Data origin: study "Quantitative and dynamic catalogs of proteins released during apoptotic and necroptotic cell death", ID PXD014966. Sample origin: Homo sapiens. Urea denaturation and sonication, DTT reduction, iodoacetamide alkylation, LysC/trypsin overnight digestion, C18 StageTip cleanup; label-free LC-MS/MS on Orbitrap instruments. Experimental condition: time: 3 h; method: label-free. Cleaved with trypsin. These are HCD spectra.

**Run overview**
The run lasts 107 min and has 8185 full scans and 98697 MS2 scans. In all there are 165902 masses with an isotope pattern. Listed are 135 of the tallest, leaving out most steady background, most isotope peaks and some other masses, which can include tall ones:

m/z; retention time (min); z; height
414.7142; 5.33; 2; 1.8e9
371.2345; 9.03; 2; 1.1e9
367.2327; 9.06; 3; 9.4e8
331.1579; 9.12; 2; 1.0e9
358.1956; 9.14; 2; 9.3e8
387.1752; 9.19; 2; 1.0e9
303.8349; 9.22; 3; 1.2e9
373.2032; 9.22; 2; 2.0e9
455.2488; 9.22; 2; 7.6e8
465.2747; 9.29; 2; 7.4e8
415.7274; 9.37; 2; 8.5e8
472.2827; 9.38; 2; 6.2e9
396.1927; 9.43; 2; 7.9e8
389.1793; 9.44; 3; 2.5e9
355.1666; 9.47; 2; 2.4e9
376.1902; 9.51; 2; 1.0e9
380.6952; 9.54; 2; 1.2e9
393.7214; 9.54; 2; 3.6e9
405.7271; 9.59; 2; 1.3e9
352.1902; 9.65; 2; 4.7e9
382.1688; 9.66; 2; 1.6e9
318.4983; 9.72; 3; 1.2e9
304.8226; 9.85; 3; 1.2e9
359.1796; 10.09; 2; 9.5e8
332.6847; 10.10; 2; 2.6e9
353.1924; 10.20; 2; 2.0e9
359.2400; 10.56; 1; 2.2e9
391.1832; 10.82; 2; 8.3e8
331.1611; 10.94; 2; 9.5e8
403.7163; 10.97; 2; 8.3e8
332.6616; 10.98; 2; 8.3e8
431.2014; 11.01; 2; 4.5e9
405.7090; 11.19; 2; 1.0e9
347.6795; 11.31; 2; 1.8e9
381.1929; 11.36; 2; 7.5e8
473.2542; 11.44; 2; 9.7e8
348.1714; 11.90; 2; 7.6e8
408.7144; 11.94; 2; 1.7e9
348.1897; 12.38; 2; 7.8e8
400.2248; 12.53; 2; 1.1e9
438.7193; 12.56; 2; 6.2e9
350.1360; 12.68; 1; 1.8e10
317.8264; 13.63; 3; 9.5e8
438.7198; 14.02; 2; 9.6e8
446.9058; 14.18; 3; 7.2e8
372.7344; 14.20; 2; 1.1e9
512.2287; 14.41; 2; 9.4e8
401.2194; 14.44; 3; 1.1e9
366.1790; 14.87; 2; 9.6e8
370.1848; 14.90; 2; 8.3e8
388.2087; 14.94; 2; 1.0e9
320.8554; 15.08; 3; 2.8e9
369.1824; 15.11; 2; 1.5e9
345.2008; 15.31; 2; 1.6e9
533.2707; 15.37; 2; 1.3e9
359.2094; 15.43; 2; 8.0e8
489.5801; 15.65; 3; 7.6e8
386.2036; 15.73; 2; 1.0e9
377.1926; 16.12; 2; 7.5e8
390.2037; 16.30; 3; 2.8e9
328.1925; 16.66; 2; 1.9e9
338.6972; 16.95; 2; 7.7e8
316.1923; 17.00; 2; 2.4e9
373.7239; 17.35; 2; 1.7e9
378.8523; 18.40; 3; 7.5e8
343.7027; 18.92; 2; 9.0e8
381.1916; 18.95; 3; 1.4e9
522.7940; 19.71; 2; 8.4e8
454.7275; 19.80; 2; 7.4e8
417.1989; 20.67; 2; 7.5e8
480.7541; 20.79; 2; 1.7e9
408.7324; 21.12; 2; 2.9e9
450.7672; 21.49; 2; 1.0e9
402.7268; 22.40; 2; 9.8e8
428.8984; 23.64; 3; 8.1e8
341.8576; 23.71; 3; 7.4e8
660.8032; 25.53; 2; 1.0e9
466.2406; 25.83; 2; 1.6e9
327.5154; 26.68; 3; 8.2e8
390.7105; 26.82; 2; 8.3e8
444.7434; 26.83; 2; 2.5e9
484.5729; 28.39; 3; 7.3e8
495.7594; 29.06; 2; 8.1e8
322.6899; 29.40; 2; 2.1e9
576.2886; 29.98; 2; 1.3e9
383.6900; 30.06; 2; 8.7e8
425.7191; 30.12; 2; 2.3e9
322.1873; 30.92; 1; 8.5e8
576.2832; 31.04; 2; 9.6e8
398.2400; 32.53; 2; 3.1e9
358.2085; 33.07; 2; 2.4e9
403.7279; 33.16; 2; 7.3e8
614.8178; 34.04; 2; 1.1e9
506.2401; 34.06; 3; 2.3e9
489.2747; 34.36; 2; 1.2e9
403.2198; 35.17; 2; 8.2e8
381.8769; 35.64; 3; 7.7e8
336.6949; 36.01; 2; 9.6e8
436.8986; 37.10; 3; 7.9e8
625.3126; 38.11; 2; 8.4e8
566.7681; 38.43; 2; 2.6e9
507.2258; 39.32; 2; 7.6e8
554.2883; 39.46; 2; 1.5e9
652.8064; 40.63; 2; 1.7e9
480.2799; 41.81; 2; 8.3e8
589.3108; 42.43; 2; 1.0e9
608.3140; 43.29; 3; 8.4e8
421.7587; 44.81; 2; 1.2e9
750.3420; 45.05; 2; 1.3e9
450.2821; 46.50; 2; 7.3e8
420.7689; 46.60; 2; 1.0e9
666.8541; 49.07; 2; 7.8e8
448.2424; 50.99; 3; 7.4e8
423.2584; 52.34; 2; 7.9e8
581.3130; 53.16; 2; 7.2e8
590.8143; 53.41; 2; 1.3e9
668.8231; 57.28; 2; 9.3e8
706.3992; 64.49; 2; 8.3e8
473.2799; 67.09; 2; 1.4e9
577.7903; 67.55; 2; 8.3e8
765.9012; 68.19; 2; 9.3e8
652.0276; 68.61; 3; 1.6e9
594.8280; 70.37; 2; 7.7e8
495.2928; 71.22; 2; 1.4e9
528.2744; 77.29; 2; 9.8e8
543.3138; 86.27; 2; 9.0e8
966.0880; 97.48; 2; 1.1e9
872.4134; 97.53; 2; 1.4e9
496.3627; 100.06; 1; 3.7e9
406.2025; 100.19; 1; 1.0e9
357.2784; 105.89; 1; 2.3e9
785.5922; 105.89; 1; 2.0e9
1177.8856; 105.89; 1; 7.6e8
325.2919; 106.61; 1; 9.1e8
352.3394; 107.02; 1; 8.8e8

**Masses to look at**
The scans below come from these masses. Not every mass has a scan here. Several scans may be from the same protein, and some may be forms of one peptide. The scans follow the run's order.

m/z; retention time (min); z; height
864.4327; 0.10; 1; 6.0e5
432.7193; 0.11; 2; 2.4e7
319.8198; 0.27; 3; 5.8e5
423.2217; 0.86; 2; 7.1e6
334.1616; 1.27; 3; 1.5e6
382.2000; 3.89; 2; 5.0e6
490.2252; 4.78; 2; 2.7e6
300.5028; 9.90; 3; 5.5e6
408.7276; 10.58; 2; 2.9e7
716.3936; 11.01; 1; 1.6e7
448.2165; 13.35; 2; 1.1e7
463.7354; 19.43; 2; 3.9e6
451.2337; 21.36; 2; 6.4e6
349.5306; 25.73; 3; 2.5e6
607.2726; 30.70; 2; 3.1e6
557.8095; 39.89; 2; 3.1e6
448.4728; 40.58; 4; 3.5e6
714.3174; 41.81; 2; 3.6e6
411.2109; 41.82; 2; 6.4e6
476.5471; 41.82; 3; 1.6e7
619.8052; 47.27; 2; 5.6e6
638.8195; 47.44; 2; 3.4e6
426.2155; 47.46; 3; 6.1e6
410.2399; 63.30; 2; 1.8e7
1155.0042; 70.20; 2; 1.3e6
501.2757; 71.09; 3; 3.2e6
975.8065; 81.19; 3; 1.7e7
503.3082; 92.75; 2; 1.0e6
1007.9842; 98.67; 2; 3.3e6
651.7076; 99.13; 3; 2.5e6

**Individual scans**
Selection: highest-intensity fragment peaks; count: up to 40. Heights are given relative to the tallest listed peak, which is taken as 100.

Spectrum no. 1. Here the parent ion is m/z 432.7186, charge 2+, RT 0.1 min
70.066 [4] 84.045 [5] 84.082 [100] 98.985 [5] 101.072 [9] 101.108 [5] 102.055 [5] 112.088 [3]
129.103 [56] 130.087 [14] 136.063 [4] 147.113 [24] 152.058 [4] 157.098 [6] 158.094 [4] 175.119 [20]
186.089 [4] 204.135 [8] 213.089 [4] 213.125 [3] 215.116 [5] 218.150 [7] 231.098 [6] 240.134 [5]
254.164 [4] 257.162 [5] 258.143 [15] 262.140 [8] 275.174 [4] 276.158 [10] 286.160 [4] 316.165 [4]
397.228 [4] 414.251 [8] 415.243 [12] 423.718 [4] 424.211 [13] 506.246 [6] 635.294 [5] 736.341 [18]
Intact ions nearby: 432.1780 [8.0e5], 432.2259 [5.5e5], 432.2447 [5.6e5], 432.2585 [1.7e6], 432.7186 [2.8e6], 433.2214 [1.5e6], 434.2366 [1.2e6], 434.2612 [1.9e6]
Marked peaks: imm. K-NH3 (84.082), y1-H2O (129.103), y1 (147.113), y6 (736.341), y2-H2O (258.143), y1-NH3 (130.087), precursor-NH3^2 (424.211), y2 (276.158), y4 (506.246), y5 (635.294), a1 (101.108), imm. E (102.055), imm. E-H2O (84.045), precursor-H2O^2 (423.718), b2-NH3 (213.125)
Top candidate: KTETQ[Deamidated]EK
Conf.: 98%
Also possible: none
Source protein: Thymosin beta-4 (TMSB4X, P62328) (or a close relative)

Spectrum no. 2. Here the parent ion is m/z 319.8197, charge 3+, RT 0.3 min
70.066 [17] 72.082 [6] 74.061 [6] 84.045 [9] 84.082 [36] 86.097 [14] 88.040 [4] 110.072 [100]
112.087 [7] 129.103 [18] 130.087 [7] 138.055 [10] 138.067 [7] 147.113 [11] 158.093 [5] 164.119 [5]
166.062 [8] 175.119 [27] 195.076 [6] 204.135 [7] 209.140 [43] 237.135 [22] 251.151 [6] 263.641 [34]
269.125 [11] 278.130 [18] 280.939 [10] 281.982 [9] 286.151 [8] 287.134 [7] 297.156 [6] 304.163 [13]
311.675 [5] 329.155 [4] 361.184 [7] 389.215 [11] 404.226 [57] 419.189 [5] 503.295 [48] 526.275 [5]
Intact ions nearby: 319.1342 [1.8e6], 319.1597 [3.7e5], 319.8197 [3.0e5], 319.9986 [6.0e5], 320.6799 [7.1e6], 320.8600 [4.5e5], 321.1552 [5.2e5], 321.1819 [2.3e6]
Marked peaks: imm. H (110.072), imm. K-NH3 (84.082), y1-H2O (129.103), imm. P (70.066), y1 (147.113), imm. E-H2O (84.045), y1-NH3 (130.087), y1^2 (74.061), y5-CH4SO^2 (297.156), y5^2 (329.155), imm. D (88.040)
Top candidate: KGDPHEM[Oxidation]K
Conf.: 75%
Also possible: none
Source protein: NADH dehydrogenase [ubiquinone] 1 alpha subcomplex subunit 10, mitochondrial (NDUFA10, O95299), if the peptide is right

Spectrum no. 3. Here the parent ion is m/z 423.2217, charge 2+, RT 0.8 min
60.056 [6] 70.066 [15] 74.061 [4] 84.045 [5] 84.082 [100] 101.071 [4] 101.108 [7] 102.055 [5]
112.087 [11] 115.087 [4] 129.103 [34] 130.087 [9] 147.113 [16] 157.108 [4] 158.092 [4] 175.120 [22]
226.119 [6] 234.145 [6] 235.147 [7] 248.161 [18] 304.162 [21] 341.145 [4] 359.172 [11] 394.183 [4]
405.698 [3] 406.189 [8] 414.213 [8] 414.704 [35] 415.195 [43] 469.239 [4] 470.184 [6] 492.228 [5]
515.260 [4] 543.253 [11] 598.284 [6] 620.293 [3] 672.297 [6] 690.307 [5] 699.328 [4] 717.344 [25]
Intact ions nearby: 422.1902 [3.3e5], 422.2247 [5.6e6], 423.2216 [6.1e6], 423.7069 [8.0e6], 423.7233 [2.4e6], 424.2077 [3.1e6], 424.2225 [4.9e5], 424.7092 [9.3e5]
Marked peaks: imm. K-NH3 (84.082), precursor-NH3^2 (414.704), y1-H2O (129.103), y6 (717.344), y2 (248.161), y1 (147.113), imm. P (70.066), y6^2 (359.172), y1-NH3 (130.087), precursor-H2O^2 (414.213), a1 (101.108), b4-H2O^2 (226.119), b5 (598.284), y4 (492.228), imm. E (102.055), imm. E-H2O (84.045), imm. T (74.061), int. PQD (341.145), b6 (699.328), imm. Q (101.071), b4 (469.239), y5 (620.293)
Top candidate: KPQDETK
Conf.: 99%
Also possible: none
Source protein: Nucleolar protein 11 (NOL11, Q9H8H0)

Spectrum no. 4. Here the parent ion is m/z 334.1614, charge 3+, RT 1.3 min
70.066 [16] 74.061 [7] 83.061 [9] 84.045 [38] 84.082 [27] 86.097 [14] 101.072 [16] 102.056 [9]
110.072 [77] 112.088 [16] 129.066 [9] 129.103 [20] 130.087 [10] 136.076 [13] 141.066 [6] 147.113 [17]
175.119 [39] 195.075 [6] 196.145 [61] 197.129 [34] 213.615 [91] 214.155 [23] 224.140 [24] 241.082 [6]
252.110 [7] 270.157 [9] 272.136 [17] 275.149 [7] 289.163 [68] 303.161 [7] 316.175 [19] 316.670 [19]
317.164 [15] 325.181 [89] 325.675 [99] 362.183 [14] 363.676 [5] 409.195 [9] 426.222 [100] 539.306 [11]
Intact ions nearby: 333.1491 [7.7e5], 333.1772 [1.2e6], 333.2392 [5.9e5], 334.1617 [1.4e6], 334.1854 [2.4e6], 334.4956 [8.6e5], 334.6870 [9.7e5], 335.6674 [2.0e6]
Marked peaks: imm. H (110.072), imm. E-H2O (84.045), imm. K-NH3 (84.082), y1-H2O (129.103), y1 (147.113), a1 (101.072), y1-NH3 (130.087), imm. E (102.056), y1^2 (74.061), b2-NH3 (241.082), y6-NH3^2 (363.676)
Top candidate: QEQETTHK
Conf.: 60%
Also possible: none
Source protein: Cullin-1 (CUL1, Q13616), if the peptide is right

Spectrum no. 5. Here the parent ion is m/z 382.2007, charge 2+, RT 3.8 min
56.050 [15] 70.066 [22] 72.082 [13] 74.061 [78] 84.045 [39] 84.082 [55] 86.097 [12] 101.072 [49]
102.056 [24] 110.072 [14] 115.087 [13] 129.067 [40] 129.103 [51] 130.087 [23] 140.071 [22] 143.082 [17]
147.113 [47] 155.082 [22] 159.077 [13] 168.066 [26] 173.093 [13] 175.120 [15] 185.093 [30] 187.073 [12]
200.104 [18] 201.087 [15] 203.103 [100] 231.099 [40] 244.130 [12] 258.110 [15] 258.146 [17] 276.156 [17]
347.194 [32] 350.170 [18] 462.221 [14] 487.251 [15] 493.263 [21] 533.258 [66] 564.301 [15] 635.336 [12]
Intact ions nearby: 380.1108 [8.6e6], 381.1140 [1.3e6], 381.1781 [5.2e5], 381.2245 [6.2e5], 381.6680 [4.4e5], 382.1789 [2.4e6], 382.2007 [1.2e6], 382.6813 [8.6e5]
Marked peaks: y4-NH3^2 (203.103), imm. T (74.061), imm. K-NH3 (84.082), y1-H2O (129.103), a2 (101.072), y1 (147.113), b2 (129.067), y1-NH3 (130.087), y5 (493.263), b3 (200.104), y6 (564.301), y7 (635.336), int. AAT (244.130)
Top candidate: GAAAATSSK
Conf.: 99%
Also possible: none
Source protein: Leydig cell tumor 10 kDa protein homolog (C19orf53, Q9UNZ5)

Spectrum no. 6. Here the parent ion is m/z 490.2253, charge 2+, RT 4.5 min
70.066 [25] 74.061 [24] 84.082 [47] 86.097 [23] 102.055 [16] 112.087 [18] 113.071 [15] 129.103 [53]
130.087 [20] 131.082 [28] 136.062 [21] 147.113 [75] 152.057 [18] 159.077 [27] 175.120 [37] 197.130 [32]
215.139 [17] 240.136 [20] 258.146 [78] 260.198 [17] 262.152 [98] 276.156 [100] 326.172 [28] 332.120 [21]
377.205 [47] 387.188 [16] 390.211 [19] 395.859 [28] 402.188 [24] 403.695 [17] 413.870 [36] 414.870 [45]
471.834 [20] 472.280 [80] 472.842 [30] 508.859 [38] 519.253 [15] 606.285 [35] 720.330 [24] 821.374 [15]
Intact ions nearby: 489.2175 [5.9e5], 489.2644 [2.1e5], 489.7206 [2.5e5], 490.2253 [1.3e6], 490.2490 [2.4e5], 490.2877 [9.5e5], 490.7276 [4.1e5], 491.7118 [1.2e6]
Marked peaks: y1 (175.120), y5 (606.285), a2 (131.082), b2 (159.077), imm. T (74.061), y7-H2O^2 (402.188), y6 (720.330), y3 (390.211), imm. R-NH3 (112.087), imm. E (102.055), y4 (519.253), y7 (821.374)
Top candidate: ASTNSETNR
Conf.: 99%
Also possible: none
Source protein: Myelin basic protein (MBP, P02686)

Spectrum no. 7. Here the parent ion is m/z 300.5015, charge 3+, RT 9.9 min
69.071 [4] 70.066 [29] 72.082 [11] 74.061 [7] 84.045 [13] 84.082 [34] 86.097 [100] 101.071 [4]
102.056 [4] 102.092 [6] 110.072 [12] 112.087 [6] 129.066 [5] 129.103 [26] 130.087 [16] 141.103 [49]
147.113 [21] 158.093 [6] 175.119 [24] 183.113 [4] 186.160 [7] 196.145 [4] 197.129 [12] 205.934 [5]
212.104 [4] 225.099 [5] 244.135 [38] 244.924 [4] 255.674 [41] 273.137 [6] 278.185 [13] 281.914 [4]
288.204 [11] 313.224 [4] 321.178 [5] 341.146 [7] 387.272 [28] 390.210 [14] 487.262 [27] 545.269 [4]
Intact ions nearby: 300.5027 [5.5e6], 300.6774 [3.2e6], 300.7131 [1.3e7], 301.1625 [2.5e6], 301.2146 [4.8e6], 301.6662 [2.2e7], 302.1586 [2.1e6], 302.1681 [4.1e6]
Marked peaks: imm. L/I (86.097), imm. K-NH3 (84.082), y1-H2O (129.103), y1 (147.113), y1-NH3 (130.087), imm. Q-NH3 (84.045), imm. H (110.072), y1^2 (74.061), y5^2 (273.137), y3 (321.178), y5 (545.269), a1 (101.071)
Top candidate: QIISHSSK
Conf.: 80%
Also possible: none
Source protein: Rab3 GTPase-activating protein catalytic subunit (RAB3GAP1, Q15042), if the peptide is right

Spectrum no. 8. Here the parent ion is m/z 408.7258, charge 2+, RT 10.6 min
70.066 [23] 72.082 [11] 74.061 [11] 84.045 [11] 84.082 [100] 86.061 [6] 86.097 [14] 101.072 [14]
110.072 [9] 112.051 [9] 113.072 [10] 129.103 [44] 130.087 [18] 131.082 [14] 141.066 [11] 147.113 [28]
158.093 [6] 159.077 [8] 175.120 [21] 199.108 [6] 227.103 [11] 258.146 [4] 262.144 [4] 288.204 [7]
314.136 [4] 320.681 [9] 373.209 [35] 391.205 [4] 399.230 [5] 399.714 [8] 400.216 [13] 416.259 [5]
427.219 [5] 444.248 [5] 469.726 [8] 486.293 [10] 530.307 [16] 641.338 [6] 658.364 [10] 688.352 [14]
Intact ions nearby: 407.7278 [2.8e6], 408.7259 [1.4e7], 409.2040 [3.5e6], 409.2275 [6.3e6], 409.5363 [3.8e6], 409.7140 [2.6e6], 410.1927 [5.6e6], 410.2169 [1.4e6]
Marked peaks: imm. K-NH3 (84.082), y1-H2O (129.103), y3 (373.209), y1 (147.113), imm. P (70.066), y1-NH3 (130.087), y6 (688.352), imm. L/I (86.097), precursor-NH3^2 (400.216), imm. E-H2O (84.045), y4 (486.293), b2-NH3 (199.108), b4 (444.248), b4-NH3 (427.219), y2-H2O (258.146), b3-NH3 (314.136)
Top candidate: KSDIPEK
Conf.: 98%
Also possible: none
Source protein: Nucleolar transcription factor 1 (UBTF, P17480)

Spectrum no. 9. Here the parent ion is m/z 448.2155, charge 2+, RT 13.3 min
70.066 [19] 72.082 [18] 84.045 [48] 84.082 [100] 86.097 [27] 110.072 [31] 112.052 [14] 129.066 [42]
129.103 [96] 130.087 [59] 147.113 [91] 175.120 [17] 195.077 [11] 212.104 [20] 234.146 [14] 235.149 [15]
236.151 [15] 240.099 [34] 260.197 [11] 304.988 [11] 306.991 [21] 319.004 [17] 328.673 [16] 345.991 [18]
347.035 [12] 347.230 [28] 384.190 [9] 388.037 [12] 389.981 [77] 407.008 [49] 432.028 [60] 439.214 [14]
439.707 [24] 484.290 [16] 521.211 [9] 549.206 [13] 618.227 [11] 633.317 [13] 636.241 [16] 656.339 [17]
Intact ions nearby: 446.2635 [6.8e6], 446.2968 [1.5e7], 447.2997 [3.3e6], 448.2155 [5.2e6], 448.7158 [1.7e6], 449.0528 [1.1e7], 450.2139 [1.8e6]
Marked peaks: imm. K-NH3 (84.082), y1-H2O (129.103), y1 (147.113), y1-NH3 (130.087), a1 (84.045), b2 (240.099), imm. H (110.072), y3 (347.230), imm. L/I (86.097), precursor-NH3^2 (439.707), a2 (212.104), y6 (656.339), y4 (484.290), b6 (636.241), y6^2 (328.673), precursor-H2O^2 (439.214), b5 (549.206), b6-H2O (618.227), y2 (260.197), y7-NH3^2 (384.190), a5 (521.211)
Top candidate: [Gln->pyro-Glu]-QQGDHSLK
Conf.: 99%
Also possible: none
Source protein: Splicing factor 3B subunit 2 (SF3B2, Q13435)

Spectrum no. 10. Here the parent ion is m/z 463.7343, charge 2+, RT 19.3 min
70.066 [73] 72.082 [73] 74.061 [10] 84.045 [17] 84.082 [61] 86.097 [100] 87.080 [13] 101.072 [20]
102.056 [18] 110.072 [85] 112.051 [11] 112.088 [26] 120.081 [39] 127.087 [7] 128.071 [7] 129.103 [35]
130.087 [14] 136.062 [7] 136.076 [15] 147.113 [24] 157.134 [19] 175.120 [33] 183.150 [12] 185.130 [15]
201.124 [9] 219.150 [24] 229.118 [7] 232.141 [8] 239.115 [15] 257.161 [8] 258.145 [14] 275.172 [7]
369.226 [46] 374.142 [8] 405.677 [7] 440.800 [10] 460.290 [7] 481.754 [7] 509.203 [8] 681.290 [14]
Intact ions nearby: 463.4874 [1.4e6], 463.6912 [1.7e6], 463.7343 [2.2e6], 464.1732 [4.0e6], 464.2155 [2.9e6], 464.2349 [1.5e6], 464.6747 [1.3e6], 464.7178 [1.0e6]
Marked peaks: imm. L/I (86.097), imm. P (70.066), y3 (369.226), y1 (175.120), imm. R-NH3 (112.088), a2 (157.134), imm. E (102.056), imm. E-H2O (84.045), b2 (185.130)
Top candidate: IAEEDPPR
Conf.: 45%
Also possible: none
Source protein: SH3 domain-binding protein 2 (SH3BP2, P78314), if the peptide is right

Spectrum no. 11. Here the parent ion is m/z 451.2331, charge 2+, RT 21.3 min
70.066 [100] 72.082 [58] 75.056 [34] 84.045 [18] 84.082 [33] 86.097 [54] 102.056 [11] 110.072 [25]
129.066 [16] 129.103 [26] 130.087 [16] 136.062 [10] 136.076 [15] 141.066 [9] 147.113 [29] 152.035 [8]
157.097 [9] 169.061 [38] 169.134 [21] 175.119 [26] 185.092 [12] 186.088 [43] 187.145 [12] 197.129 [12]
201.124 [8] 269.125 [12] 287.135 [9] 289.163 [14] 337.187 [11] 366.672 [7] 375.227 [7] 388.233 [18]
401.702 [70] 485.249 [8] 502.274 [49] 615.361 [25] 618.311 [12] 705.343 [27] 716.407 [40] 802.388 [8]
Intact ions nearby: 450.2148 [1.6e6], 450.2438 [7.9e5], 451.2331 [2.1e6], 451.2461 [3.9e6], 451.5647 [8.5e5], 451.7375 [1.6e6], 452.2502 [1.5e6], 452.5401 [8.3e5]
Marked peaks: imm. P (70.066), y8^2 (401.702), imm. V (72.082), imm. K-NH3 (84.082), y1 (147.113), y7 (705.343), y1-H2O (129.103), a2 (169.134), imm. E-H2O (84.045), y1-NH3 (130.087), b2 (197.129), y6 (618.311), imm. E (102.056), b4-H2O (337.187), y3 (375.227)
Top candidate: VPSAGDVEK
Conf.: 99%
Also possible: none
Source protein: Mitochondrial import receptor subunit TOM34 (TOMM34, Q15785)
Another precursor seems to contribute: GQTLNVNR [z=2] - y1 (175.119), b2 (186.088), b3 (287.135), y2 (289.163), y3 (388.233), y4 (502.274), y5 (615.361), y6 (716.407)

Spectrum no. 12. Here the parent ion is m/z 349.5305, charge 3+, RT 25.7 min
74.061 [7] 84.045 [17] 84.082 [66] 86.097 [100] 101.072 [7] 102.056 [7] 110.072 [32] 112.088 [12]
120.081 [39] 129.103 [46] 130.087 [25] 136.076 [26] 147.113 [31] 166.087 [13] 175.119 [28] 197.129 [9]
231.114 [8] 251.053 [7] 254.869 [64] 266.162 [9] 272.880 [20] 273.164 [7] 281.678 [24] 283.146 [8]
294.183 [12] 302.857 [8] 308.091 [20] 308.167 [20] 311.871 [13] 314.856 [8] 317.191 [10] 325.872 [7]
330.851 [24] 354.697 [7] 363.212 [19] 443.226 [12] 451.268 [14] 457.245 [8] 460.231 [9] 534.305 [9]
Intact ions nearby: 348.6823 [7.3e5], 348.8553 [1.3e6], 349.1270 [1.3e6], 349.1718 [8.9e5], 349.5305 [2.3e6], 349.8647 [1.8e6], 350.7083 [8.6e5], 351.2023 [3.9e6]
Marked peaks: imm. L/I (86.097), imm. K-NH3 (84.082), y1-H2O (129.103), imm. F (120.081), imm. H (110.072), y1 (147.113), imm. Y (136.076), y1-NH3 (130.087), b3 (363.212), y2 (294.183), b4-NH3 (460.231), b2 (266.162), y3 (457.245), y1^2 (74.061)
Top candidate: HKPNIYFK
Conf.: 95%
Also possible: none
Source protein: Developmentally-regulated GTP-binding protein 2 (DRG2, P55039)

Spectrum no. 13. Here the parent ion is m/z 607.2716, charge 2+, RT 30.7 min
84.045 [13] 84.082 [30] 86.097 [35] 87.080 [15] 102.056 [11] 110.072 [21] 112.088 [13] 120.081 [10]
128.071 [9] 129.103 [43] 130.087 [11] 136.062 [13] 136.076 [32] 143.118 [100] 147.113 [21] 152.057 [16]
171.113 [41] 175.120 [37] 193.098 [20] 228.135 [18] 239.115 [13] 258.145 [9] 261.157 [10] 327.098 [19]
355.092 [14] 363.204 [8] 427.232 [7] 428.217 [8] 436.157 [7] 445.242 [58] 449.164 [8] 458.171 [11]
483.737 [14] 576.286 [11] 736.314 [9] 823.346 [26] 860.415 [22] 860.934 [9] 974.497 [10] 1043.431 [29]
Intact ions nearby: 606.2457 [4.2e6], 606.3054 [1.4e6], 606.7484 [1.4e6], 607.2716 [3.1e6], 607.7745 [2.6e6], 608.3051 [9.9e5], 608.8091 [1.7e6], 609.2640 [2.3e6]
Marked peaks: a2 (143.118), y4 (445.242), y1-H2O (129.103), b2 (171.113), imm. Y (136.076), imm. K-NH3 (84.082), y9 (1043.431), y7 (823.346), y1 (147.113), b3 (228.135), y5 (576.286), y1-NH3 (130.087), y2 (261.157), y6 (736.314), y4-NH3 (428.217), y4-H2O (427.232)
Top candidate: AVGYSC[Carbamidomethyl]MPSNK
Conf.: 99%
Also possible: none
Source protein: Nucleoporin p54 (NUP54, Q7Z3B4)

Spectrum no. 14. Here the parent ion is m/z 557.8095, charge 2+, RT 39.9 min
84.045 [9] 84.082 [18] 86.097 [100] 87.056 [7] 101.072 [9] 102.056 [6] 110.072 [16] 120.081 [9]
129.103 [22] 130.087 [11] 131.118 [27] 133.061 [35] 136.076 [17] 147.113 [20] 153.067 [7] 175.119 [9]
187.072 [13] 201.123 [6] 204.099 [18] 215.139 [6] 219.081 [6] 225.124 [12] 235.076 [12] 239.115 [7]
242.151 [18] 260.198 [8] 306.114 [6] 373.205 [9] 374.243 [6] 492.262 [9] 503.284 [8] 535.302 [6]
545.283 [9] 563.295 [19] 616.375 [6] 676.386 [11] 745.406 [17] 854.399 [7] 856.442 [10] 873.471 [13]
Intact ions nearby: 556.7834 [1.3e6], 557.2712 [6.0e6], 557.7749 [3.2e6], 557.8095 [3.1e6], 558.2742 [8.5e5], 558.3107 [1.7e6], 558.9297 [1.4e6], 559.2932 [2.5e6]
Marked peaks: imm. L/I (86.097), y1-H2O (129.103), y1 (147.113), b2 (242.151), imm. K-NH3 (84.082), y6 (745.406), y7 (873.471), b2-NH3 (225.124), y1-NH3 (130.087), y7-NH3 (856.442), imm. E-H2O (84.045), y8-H2O^2 (492.262), imm. Q (101.072), y2 (260.198), y4 (503.284), imm. N (87.056), y5 (616.375), y3 (374.243), imm. E (102.056)
Top candidate: LQQEIENLK
Conf.: 98%
Also possible: none
Source protein: Coiled-coil domain-containing protein 93 (CCDC93, Q567U6) (or a close relative)

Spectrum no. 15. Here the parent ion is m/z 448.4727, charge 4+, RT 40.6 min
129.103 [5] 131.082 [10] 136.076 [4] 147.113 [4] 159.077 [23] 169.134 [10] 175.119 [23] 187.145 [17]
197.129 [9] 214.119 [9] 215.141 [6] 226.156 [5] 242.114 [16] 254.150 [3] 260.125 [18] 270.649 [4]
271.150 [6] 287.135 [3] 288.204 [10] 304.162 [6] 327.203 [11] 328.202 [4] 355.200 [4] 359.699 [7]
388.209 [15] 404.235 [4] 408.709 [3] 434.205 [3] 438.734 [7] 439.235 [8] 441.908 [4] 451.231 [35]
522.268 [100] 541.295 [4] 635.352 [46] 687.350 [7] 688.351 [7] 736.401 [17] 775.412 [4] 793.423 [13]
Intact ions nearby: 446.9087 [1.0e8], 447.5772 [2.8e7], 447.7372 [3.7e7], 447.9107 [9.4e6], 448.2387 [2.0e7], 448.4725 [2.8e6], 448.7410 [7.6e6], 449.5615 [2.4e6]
Marked peaks: y8-H2O^2 (451.231), y1-H2O (129.103), y1 (147.113), imm. Y (136.076)
Top candidate: FSVTHHYLVQESTDK
Conf.: 60%
Also possible: none
Source protein: Rab3 GTPase-activating protein catalytic subunit (RAB3GAP1, Q15042), if the peptide is right
Another precursor seems to contribute: TGTLAFER [z=2] - b2 (159.077), y1 (175.119), b3 (260.125), y2 (304.162), y4 (522.268), y5 (635.352), y6 (736.401), y7 (793.423)

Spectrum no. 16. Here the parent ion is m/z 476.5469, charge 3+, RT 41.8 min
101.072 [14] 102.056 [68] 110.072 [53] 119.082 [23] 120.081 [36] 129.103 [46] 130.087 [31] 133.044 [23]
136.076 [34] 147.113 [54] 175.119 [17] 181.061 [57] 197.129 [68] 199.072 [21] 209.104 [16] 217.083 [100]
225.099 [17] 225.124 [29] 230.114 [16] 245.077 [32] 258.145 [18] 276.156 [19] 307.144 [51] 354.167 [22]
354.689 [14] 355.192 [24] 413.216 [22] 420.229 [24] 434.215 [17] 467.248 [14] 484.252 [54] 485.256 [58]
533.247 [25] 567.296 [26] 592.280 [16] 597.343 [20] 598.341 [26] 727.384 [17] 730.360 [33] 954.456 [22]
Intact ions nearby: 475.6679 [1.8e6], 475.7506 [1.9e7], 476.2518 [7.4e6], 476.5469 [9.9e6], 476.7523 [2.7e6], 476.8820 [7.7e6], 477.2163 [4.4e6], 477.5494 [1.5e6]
Marked peaks: a2 (217.083), imm. E (102.056), y1 (147.113), imm. H (110.072), y2 (307.144), y1-H2O (129.103), imm. F (120.081), imm. Y (136.076), y5 (730.360), b2 (245.077), y1-NH3 (130.087), y4 (567.296), y8-NH3^2 (533.247), y3 (420.229), imm. C(cam) (133.044), y7 (954.456), y6^2 (434.215), int. SH (225.099), int. TQ (230.114), y9^2 (592.280), imm. Q (101.072)
Top candidate: DETQSHYFLC[Carbamidomethyl]K
Conf.: 99%
Also possible: none
Source protein: Complement component C1q receptor (CD93, Q9NPY3)

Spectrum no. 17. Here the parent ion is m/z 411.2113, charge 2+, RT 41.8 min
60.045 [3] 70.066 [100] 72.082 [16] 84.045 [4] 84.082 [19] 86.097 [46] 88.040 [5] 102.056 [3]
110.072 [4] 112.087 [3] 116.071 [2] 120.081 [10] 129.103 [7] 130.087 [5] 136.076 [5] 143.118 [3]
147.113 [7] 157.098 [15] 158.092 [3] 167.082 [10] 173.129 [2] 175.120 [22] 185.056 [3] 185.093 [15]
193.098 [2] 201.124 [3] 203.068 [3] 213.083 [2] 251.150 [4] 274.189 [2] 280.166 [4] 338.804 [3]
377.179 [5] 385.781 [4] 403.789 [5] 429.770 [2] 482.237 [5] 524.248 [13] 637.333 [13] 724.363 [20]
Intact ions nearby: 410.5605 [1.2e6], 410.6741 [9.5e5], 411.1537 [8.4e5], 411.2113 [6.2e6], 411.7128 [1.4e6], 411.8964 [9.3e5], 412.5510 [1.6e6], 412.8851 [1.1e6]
Marked peaks: imm. P (70.066), imm. L/I (86.097), y1 (175.120), y6 (724.363), a2 (157.098), b2 (185.093), y4 (524.248), y5 (637.333), imm. F (120.081), b2-H2O (167.082), imm. D (88.040), y3 (377.179), b3-H2O (280.166), y1-NH3 (158.092), int. SL (201.124), imm. S (60.045), imm. R-NH3 (112.087), int. SD-H2O (185.056), int. SD (203.068), int. SL-CO (173.129)
Top candidate: PSLFSDR
Conf.: 99%
Also possible: none
Source protein: Runt-related transcription factor 2 (RUNX2, Q13950)

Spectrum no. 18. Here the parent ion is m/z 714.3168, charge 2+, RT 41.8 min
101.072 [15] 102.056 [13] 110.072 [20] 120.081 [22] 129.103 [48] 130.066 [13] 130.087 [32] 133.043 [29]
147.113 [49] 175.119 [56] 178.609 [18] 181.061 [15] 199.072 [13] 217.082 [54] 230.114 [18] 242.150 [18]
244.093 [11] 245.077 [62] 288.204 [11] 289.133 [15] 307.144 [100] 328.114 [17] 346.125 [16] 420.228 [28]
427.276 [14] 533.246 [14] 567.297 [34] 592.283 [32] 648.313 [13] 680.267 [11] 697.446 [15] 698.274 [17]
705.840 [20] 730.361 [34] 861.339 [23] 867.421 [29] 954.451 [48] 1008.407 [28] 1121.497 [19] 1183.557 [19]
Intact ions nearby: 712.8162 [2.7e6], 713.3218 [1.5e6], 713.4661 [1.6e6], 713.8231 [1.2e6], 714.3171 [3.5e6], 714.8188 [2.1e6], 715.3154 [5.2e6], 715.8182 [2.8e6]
The same neutral mass as scan 16, at another charge and at about the same time. Shared peaks include scan 16's b2, y1, y2, y3, y4, y5, y7 and y9^2.
Marked peaks: y2 (307.144), b2 (245.077), a2 (217.082), y1 (147.113), y1-H2O (129.103), y7 (954.451), y5 (730.361), y4 (567.297), y1-NH3 (130.087), y9^2 (592.283), imm. C(cam) (133.043), y6 (867.421), b8 (1008.407), y3 (420.228), b7 (861.339), imm. F (120.081), imm. H (110.072), b9 (1121.497), y9 (1183.557), int. TQ (230.114), b6 (698.274), b3-H2O (328.114), b3 (346.125), imm. Q (101.072), y2-H2O (289.133), y8-NH3^2 (533.246), imm. E (102.056), b6-H2O (680.267)
Top candidate: DETQSHYFLC[Carbamidomethyl]K
Conf.: 99%
Also possible: none
Source protein: Complement component C1q receptor (CD93, Q9NPY3)

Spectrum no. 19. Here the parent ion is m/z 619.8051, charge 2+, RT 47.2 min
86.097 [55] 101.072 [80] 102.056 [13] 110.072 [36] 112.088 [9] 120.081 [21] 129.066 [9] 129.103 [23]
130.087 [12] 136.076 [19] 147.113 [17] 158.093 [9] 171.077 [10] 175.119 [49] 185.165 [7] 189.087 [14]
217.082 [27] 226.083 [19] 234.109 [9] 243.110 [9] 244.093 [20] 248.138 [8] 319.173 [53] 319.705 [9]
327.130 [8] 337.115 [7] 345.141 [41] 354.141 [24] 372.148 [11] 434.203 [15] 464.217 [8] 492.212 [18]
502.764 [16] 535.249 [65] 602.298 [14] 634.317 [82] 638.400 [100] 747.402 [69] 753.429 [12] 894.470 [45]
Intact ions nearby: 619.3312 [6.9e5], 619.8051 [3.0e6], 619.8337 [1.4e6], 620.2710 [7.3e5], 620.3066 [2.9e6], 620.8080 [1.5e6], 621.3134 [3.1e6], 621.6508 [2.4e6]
Marked peaks: y6 (634.317), imm. Q (101.072), y7 (747.402), y5 (535.249), imm. L/I (86.097), y3 (319.173), y1 (175.119), y8 (894.470), b3 (345.141), b2 (217.082), imm. F (120.081), int. DQ (244.093), b4 (492.212), y9-H2O^2 (502.764), y4 (434.203), a2 (189.087), imm. R-NH3 (112.088), y1-NH3 (158.093), b3-H2O (327.130), a4 (464.217)
Top candidate: TDQFLVTDSGR
Conf.: 99%
Also possible: none
Source protein: Nucleolar protein 11 (NOL11, Q9H8H0)

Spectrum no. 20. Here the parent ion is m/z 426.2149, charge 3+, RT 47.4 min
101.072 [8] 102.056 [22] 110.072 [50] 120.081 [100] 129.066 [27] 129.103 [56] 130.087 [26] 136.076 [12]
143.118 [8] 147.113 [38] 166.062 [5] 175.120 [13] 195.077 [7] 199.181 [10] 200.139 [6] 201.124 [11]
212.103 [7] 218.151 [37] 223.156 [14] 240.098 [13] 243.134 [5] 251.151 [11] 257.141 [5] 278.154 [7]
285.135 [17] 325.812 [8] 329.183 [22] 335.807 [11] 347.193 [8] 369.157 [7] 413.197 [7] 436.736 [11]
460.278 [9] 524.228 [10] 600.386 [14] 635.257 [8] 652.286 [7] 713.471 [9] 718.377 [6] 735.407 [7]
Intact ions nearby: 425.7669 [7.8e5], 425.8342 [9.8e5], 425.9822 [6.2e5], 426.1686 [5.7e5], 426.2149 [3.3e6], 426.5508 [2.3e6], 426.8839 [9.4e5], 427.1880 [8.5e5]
Marked peaks: imm. F (120.081), y1-H2O (129.103), imm. H (110.072), y1 (147.113), y2 (218.151), y1-NH3 (130.087), y3-H2O (329.183), a1 (102.056), int. FH (285.135), b2-H2O (240.098), y2-NH3 (201.124), y7^2 (436.736), b4-H2O (524.228), y4 (460.278), imm. Q (101.072), y3 (347.193), y6 (735.407), b5-H2O (652.286), int. QFH (413.197), y6-NH3 (718.377), y2-H2O (200.139), int. FH-CO (257.141), int. LE (243.134)
Top candidate: EQFHQFLEAK
Conf.: 99%
Also possible: none
Source protein: tRNA-dihydrouridine(47) synthase [NAD(P)(+)]-like (DUS3L, Q96G46)

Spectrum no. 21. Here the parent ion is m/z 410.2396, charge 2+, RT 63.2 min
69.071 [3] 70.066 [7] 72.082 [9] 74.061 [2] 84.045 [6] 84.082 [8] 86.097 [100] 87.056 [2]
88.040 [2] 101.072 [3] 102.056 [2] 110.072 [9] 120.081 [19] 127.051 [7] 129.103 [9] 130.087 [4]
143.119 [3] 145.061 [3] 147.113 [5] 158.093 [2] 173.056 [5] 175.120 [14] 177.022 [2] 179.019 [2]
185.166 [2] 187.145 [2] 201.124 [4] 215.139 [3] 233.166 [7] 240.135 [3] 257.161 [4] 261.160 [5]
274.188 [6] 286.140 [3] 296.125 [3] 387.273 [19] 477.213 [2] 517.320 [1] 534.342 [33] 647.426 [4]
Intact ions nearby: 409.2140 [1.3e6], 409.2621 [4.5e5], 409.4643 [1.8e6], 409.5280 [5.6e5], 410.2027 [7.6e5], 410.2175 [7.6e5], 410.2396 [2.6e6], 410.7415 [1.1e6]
Marked peaks: imm. L/I (86.097), y4 (534.342), y3 (387.273), imm. F (120.081), y1 (175.120), imm. V (72.082), int. IF-CO (233.166), y2 (274.188), int. IF (261.160), b2 (173.056), y5 (647.426), y2-NH3 (257.161), a2 (145.061), b3 (286.140), imm. D (88.040), y1-NH3 (158.093), y4-NH3 (517.320)
Top candidate: GDIFLVR
Conf.: 85%
Also possible: none
Source protein: Transitional endoplasmic reticulum ATPase (VCP, P55072)

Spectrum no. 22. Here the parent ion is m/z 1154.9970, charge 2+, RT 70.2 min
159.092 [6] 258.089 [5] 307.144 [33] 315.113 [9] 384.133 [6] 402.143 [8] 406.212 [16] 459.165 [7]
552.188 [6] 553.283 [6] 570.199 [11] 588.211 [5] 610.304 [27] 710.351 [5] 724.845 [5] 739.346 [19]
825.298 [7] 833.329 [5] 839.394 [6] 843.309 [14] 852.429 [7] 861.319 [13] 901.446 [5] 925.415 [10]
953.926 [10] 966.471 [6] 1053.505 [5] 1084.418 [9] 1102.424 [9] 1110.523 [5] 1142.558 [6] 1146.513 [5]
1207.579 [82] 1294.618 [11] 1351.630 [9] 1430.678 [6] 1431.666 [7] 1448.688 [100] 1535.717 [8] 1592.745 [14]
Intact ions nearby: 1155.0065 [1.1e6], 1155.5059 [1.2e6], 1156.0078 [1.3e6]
Marked peaks: y14 (1448.688), y11 (1207.579), y2 (307.144), y5 (610.304), y6 (739.346), y3 (406.212), y16 (1592.745), b8-H2O (843.309), b8 (861.319), y12 (1294.618), y18^2 (925.415), y19^2 (953.926), b11 (1102.424), int. GPC[Carbamidomethyl] (315.113), b11-H2O (1084.418), y13 (1351.630), y15 (1535.717), int. PC[Carbamidomethyl]GS (402.143), y14-NH3 (1431.666), y7 (852.429), y4 (553.283), y14-H2O (1430.678), y8 (966.471), imm. W (159.092), y10 (1110.523), int. PC[Carbamidomethyl] (258.089), y9 (1053.505), y14^2 (724.845), a8 (833.329)
Top candidate: WSEGPC[Carbamidomethyl]GSPGSPGSNIEGFVC[Carbamidomethyl]K
Conf.: 99%
Also possible: none
Source protein: Complement component C1q receptor (CD93, Q9NPY3)

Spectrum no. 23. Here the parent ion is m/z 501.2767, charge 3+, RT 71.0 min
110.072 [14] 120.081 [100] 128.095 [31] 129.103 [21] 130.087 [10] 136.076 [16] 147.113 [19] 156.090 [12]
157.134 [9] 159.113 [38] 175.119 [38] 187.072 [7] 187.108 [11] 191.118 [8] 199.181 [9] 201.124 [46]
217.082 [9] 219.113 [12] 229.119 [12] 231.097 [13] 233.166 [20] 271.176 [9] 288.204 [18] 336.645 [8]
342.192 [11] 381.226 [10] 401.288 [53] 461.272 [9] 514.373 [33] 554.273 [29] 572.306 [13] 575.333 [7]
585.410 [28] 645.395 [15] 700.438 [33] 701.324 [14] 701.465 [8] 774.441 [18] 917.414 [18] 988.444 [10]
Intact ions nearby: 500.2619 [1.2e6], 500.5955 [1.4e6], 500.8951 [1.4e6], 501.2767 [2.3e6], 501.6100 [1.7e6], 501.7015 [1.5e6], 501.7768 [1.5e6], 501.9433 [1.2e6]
Marked peaks: imm. F (120.081), y3 (401.288), y1 (175.119), y6 (700.438), y4 (514.373), b5 (554.273), y5 (585.410), y2 (288.204), b8 (917.414), y10-NH3^2 (572.306), b3 (342.192), b9 (988.444), y2-NH3 (271.176), int. TD (217.082), int. DA (187.072)
Top candidate: GQRPDFTDAIILR
Conf.: 99%
Also possible: none
Source protein: Developmentally-regulated GTP-binding protein 2 (DRG2, P55039)

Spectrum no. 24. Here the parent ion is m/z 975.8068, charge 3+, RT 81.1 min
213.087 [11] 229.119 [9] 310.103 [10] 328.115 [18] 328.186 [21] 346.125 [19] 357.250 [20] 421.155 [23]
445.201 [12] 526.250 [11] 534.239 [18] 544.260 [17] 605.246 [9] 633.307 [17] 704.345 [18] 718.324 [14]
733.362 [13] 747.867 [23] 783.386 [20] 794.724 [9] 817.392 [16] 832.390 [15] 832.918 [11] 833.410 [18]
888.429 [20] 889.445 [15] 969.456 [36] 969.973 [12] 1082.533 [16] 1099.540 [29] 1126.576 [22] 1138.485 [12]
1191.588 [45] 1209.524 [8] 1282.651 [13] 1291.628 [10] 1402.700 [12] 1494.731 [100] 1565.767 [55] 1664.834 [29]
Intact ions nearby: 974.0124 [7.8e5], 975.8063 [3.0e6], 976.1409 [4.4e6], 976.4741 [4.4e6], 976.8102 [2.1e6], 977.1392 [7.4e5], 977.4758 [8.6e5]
Marked peaks: y13 (1494.731), y14 (1565.767), y21^2 (1191.588), y8 (969.456), y19^2 (1099.540), y15 (1664.834), y13^2 (747.867), int. PYC[Carbamidomethyl] (421.155), b3 (328.186), y14^2 (783.386), y3 (357.250), int. ETD (346.125), int. ETD-H2O (328.115), int. PYC[Carbamidomethyl]I (534.239), int. PYC[Carbamidomethyl]IVA (704.345), b5 (544.260), int. PYC[Carbamidomethyl]IV (633.307), y9 (1082.533), y7 (832.390), int. PSPYC[Carbamidomethyl]I (718.324), y11 (1282.651), int. DP (213.087), y15^2 (832.918), b5-H2O (526.250), int. VE (229.119)
Top candidate: VVETDPSPYC[Carbamidomethyl]IVAPDTVIHC[Carbamidomethyl]EGEPIK
Conf.: 90%
Also possible: none
Source protein: Transitional endoplasmic reticulum ATPase (VCP, P55072)

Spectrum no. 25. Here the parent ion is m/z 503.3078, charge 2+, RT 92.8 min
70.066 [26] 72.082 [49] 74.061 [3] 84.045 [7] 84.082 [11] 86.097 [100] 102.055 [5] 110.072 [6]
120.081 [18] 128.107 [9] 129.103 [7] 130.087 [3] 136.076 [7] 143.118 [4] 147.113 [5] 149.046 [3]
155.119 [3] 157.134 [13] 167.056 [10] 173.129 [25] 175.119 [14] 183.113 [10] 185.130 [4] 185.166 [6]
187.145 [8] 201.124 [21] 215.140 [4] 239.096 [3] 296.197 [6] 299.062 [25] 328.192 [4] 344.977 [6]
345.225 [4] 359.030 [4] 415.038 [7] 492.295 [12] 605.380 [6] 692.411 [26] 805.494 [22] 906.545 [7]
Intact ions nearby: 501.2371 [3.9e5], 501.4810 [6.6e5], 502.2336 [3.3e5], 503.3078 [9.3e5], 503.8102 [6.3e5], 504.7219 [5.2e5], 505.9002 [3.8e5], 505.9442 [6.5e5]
Marked peaks: imm. L/I (86.097), imm. V (72.082), y6 (692.411), a2 (173.129), y7 (805.494), b2 (201.124), imm. F (120.081), y1 (175.119), y4 (492.295), b2-H2O (183.113), int. TL-CO (187.145), y8 (906.545), y5 (605.380), b3-H2O (296.197), y3 (345.225), int. TL (215.140), imm. T (74.061)
Top candidate: VTLSLFGLR
Conf.: 99%
Also possible: none
Source protein: GEM-interacting protein (GMIP, Q9P107)

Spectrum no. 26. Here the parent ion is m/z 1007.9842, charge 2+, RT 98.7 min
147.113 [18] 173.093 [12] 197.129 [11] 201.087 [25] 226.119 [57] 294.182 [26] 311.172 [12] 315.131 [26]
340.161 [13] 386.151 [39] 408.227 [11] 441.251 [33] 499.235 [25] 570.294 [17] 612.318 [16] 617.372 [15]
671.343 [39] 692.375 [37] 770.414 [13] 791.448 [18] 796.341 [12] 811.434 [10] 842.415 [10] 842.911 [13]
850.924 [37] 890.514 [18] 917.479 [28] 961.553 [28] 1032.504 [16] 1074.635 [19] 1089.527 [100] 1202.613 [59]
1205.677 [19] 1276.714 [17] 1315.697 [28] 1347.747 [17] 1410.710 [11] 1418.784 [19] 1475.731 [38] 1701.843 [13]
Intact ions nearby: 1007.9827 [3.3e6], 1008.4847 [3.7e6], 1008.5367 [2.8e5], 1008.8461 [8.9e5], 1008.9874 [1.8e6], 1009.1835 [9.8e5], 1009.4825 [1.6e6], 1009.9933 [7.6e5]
Marked peaks: y9 (1089.527), y10 (1202.613), int. PQ (226.119), y5 (671.343), int. PQC[Carbamidomethyl] (386.151), y12 (1475.731), y14^2 (850.924), y3 (441.251), y7 (917.479), y11 (1315.697), y2 (294.182), b3 (315.131), int. PQC[Carbamidomethyl]L (499.235), b2 (201.087), y1 (147.113), y4 (570.294), int. PQC[Carbamidomethyl]LL (612.318), y8 (1032.504), y6 (770.414), int. NPQ (340.161), y14-NH3^2 iso1 (842.911), a2 (173.093), y14-NH3^2 (842.415)
Top candidate: AENPQC[Carbamidomethyl]LLGDFVTEFFK
Conf.: 99%
Also possible: none
Source protein: Rab3 GTPase-activating protein catalytic subunit (RAB3GAP1, Q15042)

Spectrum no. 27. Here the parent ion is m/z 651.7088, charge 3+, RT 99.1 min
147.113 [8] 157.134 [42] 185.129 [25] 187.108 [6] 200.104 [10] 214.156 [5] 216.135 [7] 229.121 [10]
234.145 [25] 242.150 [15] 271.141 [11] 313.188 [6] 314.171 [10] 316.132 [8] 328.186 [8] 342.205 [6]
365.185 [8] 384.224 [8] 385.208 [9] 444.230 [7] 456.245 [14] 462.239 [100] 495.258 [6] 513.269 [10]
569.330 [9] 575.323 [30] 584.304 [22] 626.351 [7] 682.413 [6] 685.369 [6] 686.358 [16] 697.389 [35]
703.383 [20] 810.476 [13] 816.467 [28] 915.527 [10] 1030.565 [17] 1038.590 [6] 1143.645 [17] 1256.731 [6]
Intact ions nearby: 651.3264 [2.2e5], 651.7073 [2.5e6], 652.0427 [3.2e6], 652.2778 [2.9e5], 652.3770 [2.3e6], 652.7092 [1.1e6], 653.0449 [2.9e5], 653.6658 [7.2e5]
Marked peaks: y4 (462.239), a2 (157.134), b7 (697.389), y5 (575.323), y7 (816.467), b2 (185.129), y2 (234.145), b6 (584.304), y6 (703.383), y9 (1030.565), y10 (1143.645), y6-NH3 (686.358), int. QI (242.150), b5 (456.245), b8 (810.476), int. AAQ (271.141), b3 (314.171), y8 (915.527), int. AQ (200.104), b4 (385.208), int. PMS (316.132), int. IDV (328.186), y1 (147.113), y3 (365.185), int. AAQI (384.224), y2-H2O (216.135), y4-H2O (444.230), b10 (1038.590), int. IID (342.205), y11 (1256.731), y6-H2O (685.369), int. AQI (313.188), int. QI-CO (214.156)
Top candidate: ALEAAQIIIDVLQLPMSK
Conf.: 99%
Also possible: none
Source protein: Pseudouridine-5'-phosphatase (PUDP, Q08623)

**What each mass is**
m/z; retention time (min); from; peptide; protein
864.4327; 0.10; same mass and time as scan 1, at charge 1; KTETQ[Deamidated]EK; TMSB4X (or a close relative)
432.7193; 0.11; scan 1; KTETQ[Deamidated]EK; TMSB4X (or a close relative)
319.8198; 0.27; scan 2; KGDPHEM[Oxidation]K (uncertain); NDUFA10, if the peptide is right
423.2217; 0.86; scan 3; KPQDETK; NOL11
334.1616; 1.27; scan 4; QEQETTHK (uncertain); CUL1, if the peptide is right
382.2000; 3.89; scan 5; GAAAATSSK; C19orf53
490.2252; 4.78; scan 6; ASTNSETNR; MBP
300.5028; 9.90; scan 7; QIISHSSK (uncertain); RAB3GAP1, if the peptide is right
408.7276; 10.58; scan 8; KSDIPEK; UBTF
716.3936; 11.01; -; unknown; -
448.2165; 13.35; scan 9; [Gln->pyro-Glu]-QQGDHSLK; SF3B2
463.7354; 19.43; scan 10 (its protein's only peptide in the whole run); IAEEDPPR (only a guess); SH3BP2, if the peptide is right (rests on one peptide)
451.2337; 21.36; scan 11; VPSAGDVEK; TOMM34
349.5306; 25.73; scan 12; HKPNIYFK; DRG2
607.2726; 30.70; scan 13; AVGYSC[Carbamidomethyl]MPSNK; NUP54
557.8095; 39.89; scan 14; LQQEIENLK; CCDC93 (or a close relative)
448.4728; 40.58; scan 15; FSVTHHYLVQESTDK (uncertain); RAB3GAP1, if the peptide is right
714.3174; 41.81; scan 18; DETQSHYFLC[Carbamidomethyl]K; CD93
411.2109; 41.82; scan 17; PSLFSDR; RUNX2
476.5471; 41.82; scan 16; DETQSHYFLC[Carbamidomethyl]K; CD93
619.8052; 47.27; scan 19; TDQFLVTDSGR; NOL11
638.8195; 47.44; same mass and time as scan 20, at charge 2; EQFHQFLEAK; DUS3L
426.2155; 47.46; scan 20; EQFHQFLEAK; DUS3L
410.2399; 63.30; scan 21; GDIFLVR; VCP
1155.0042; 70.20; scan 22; WSEGPC[Carbamidomethyl]GSPGSPGSNIEGFVC[Carbamidomethyl]K; CD93
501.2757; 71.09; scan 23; GQRPDFTDAIILR; DRG2
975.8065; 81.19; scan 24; VVETDPSPYC[Carbamidomethyl]IVAPDTVIHC[Carbamidomethyl]EGEPIK; VCP
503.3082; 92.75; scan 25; VTLSLFGLR; GMIP
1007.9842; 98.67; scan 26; AENPQC[Carbamidomethyl]LLGDFVTEFFK; RAB3GAP1
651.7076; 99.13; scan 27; ALEAAQIIIDVLQLPMSK; PUDP

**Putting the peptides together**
- Scans 3 and 19: 2 peptides of Nucleolar protein 11 (NOL11, Q9H8H0). These scans cover residues 31-41 and 567-573 of its 719 residues.
- Scans 12 and 23: 2 peptides of Developmentally-regulated GTP-binding protein 2 (DRG2, P55039). These scans cover residues 173-180 and 298-310 of its 364 residues.
- Scans 16, 18 and 22: 2 peptides of Complement component C1q receptor (CD93, Q9NPY3). These scans cover residues 160-181 and 231-241 of its 652 residues.
- Scans 21 and 24: 2 peptides of Transitional endoplasmic reticulum ATPase (VCP, P55072). These scans cover residues 149-155 and 165-190 of its 806 residues.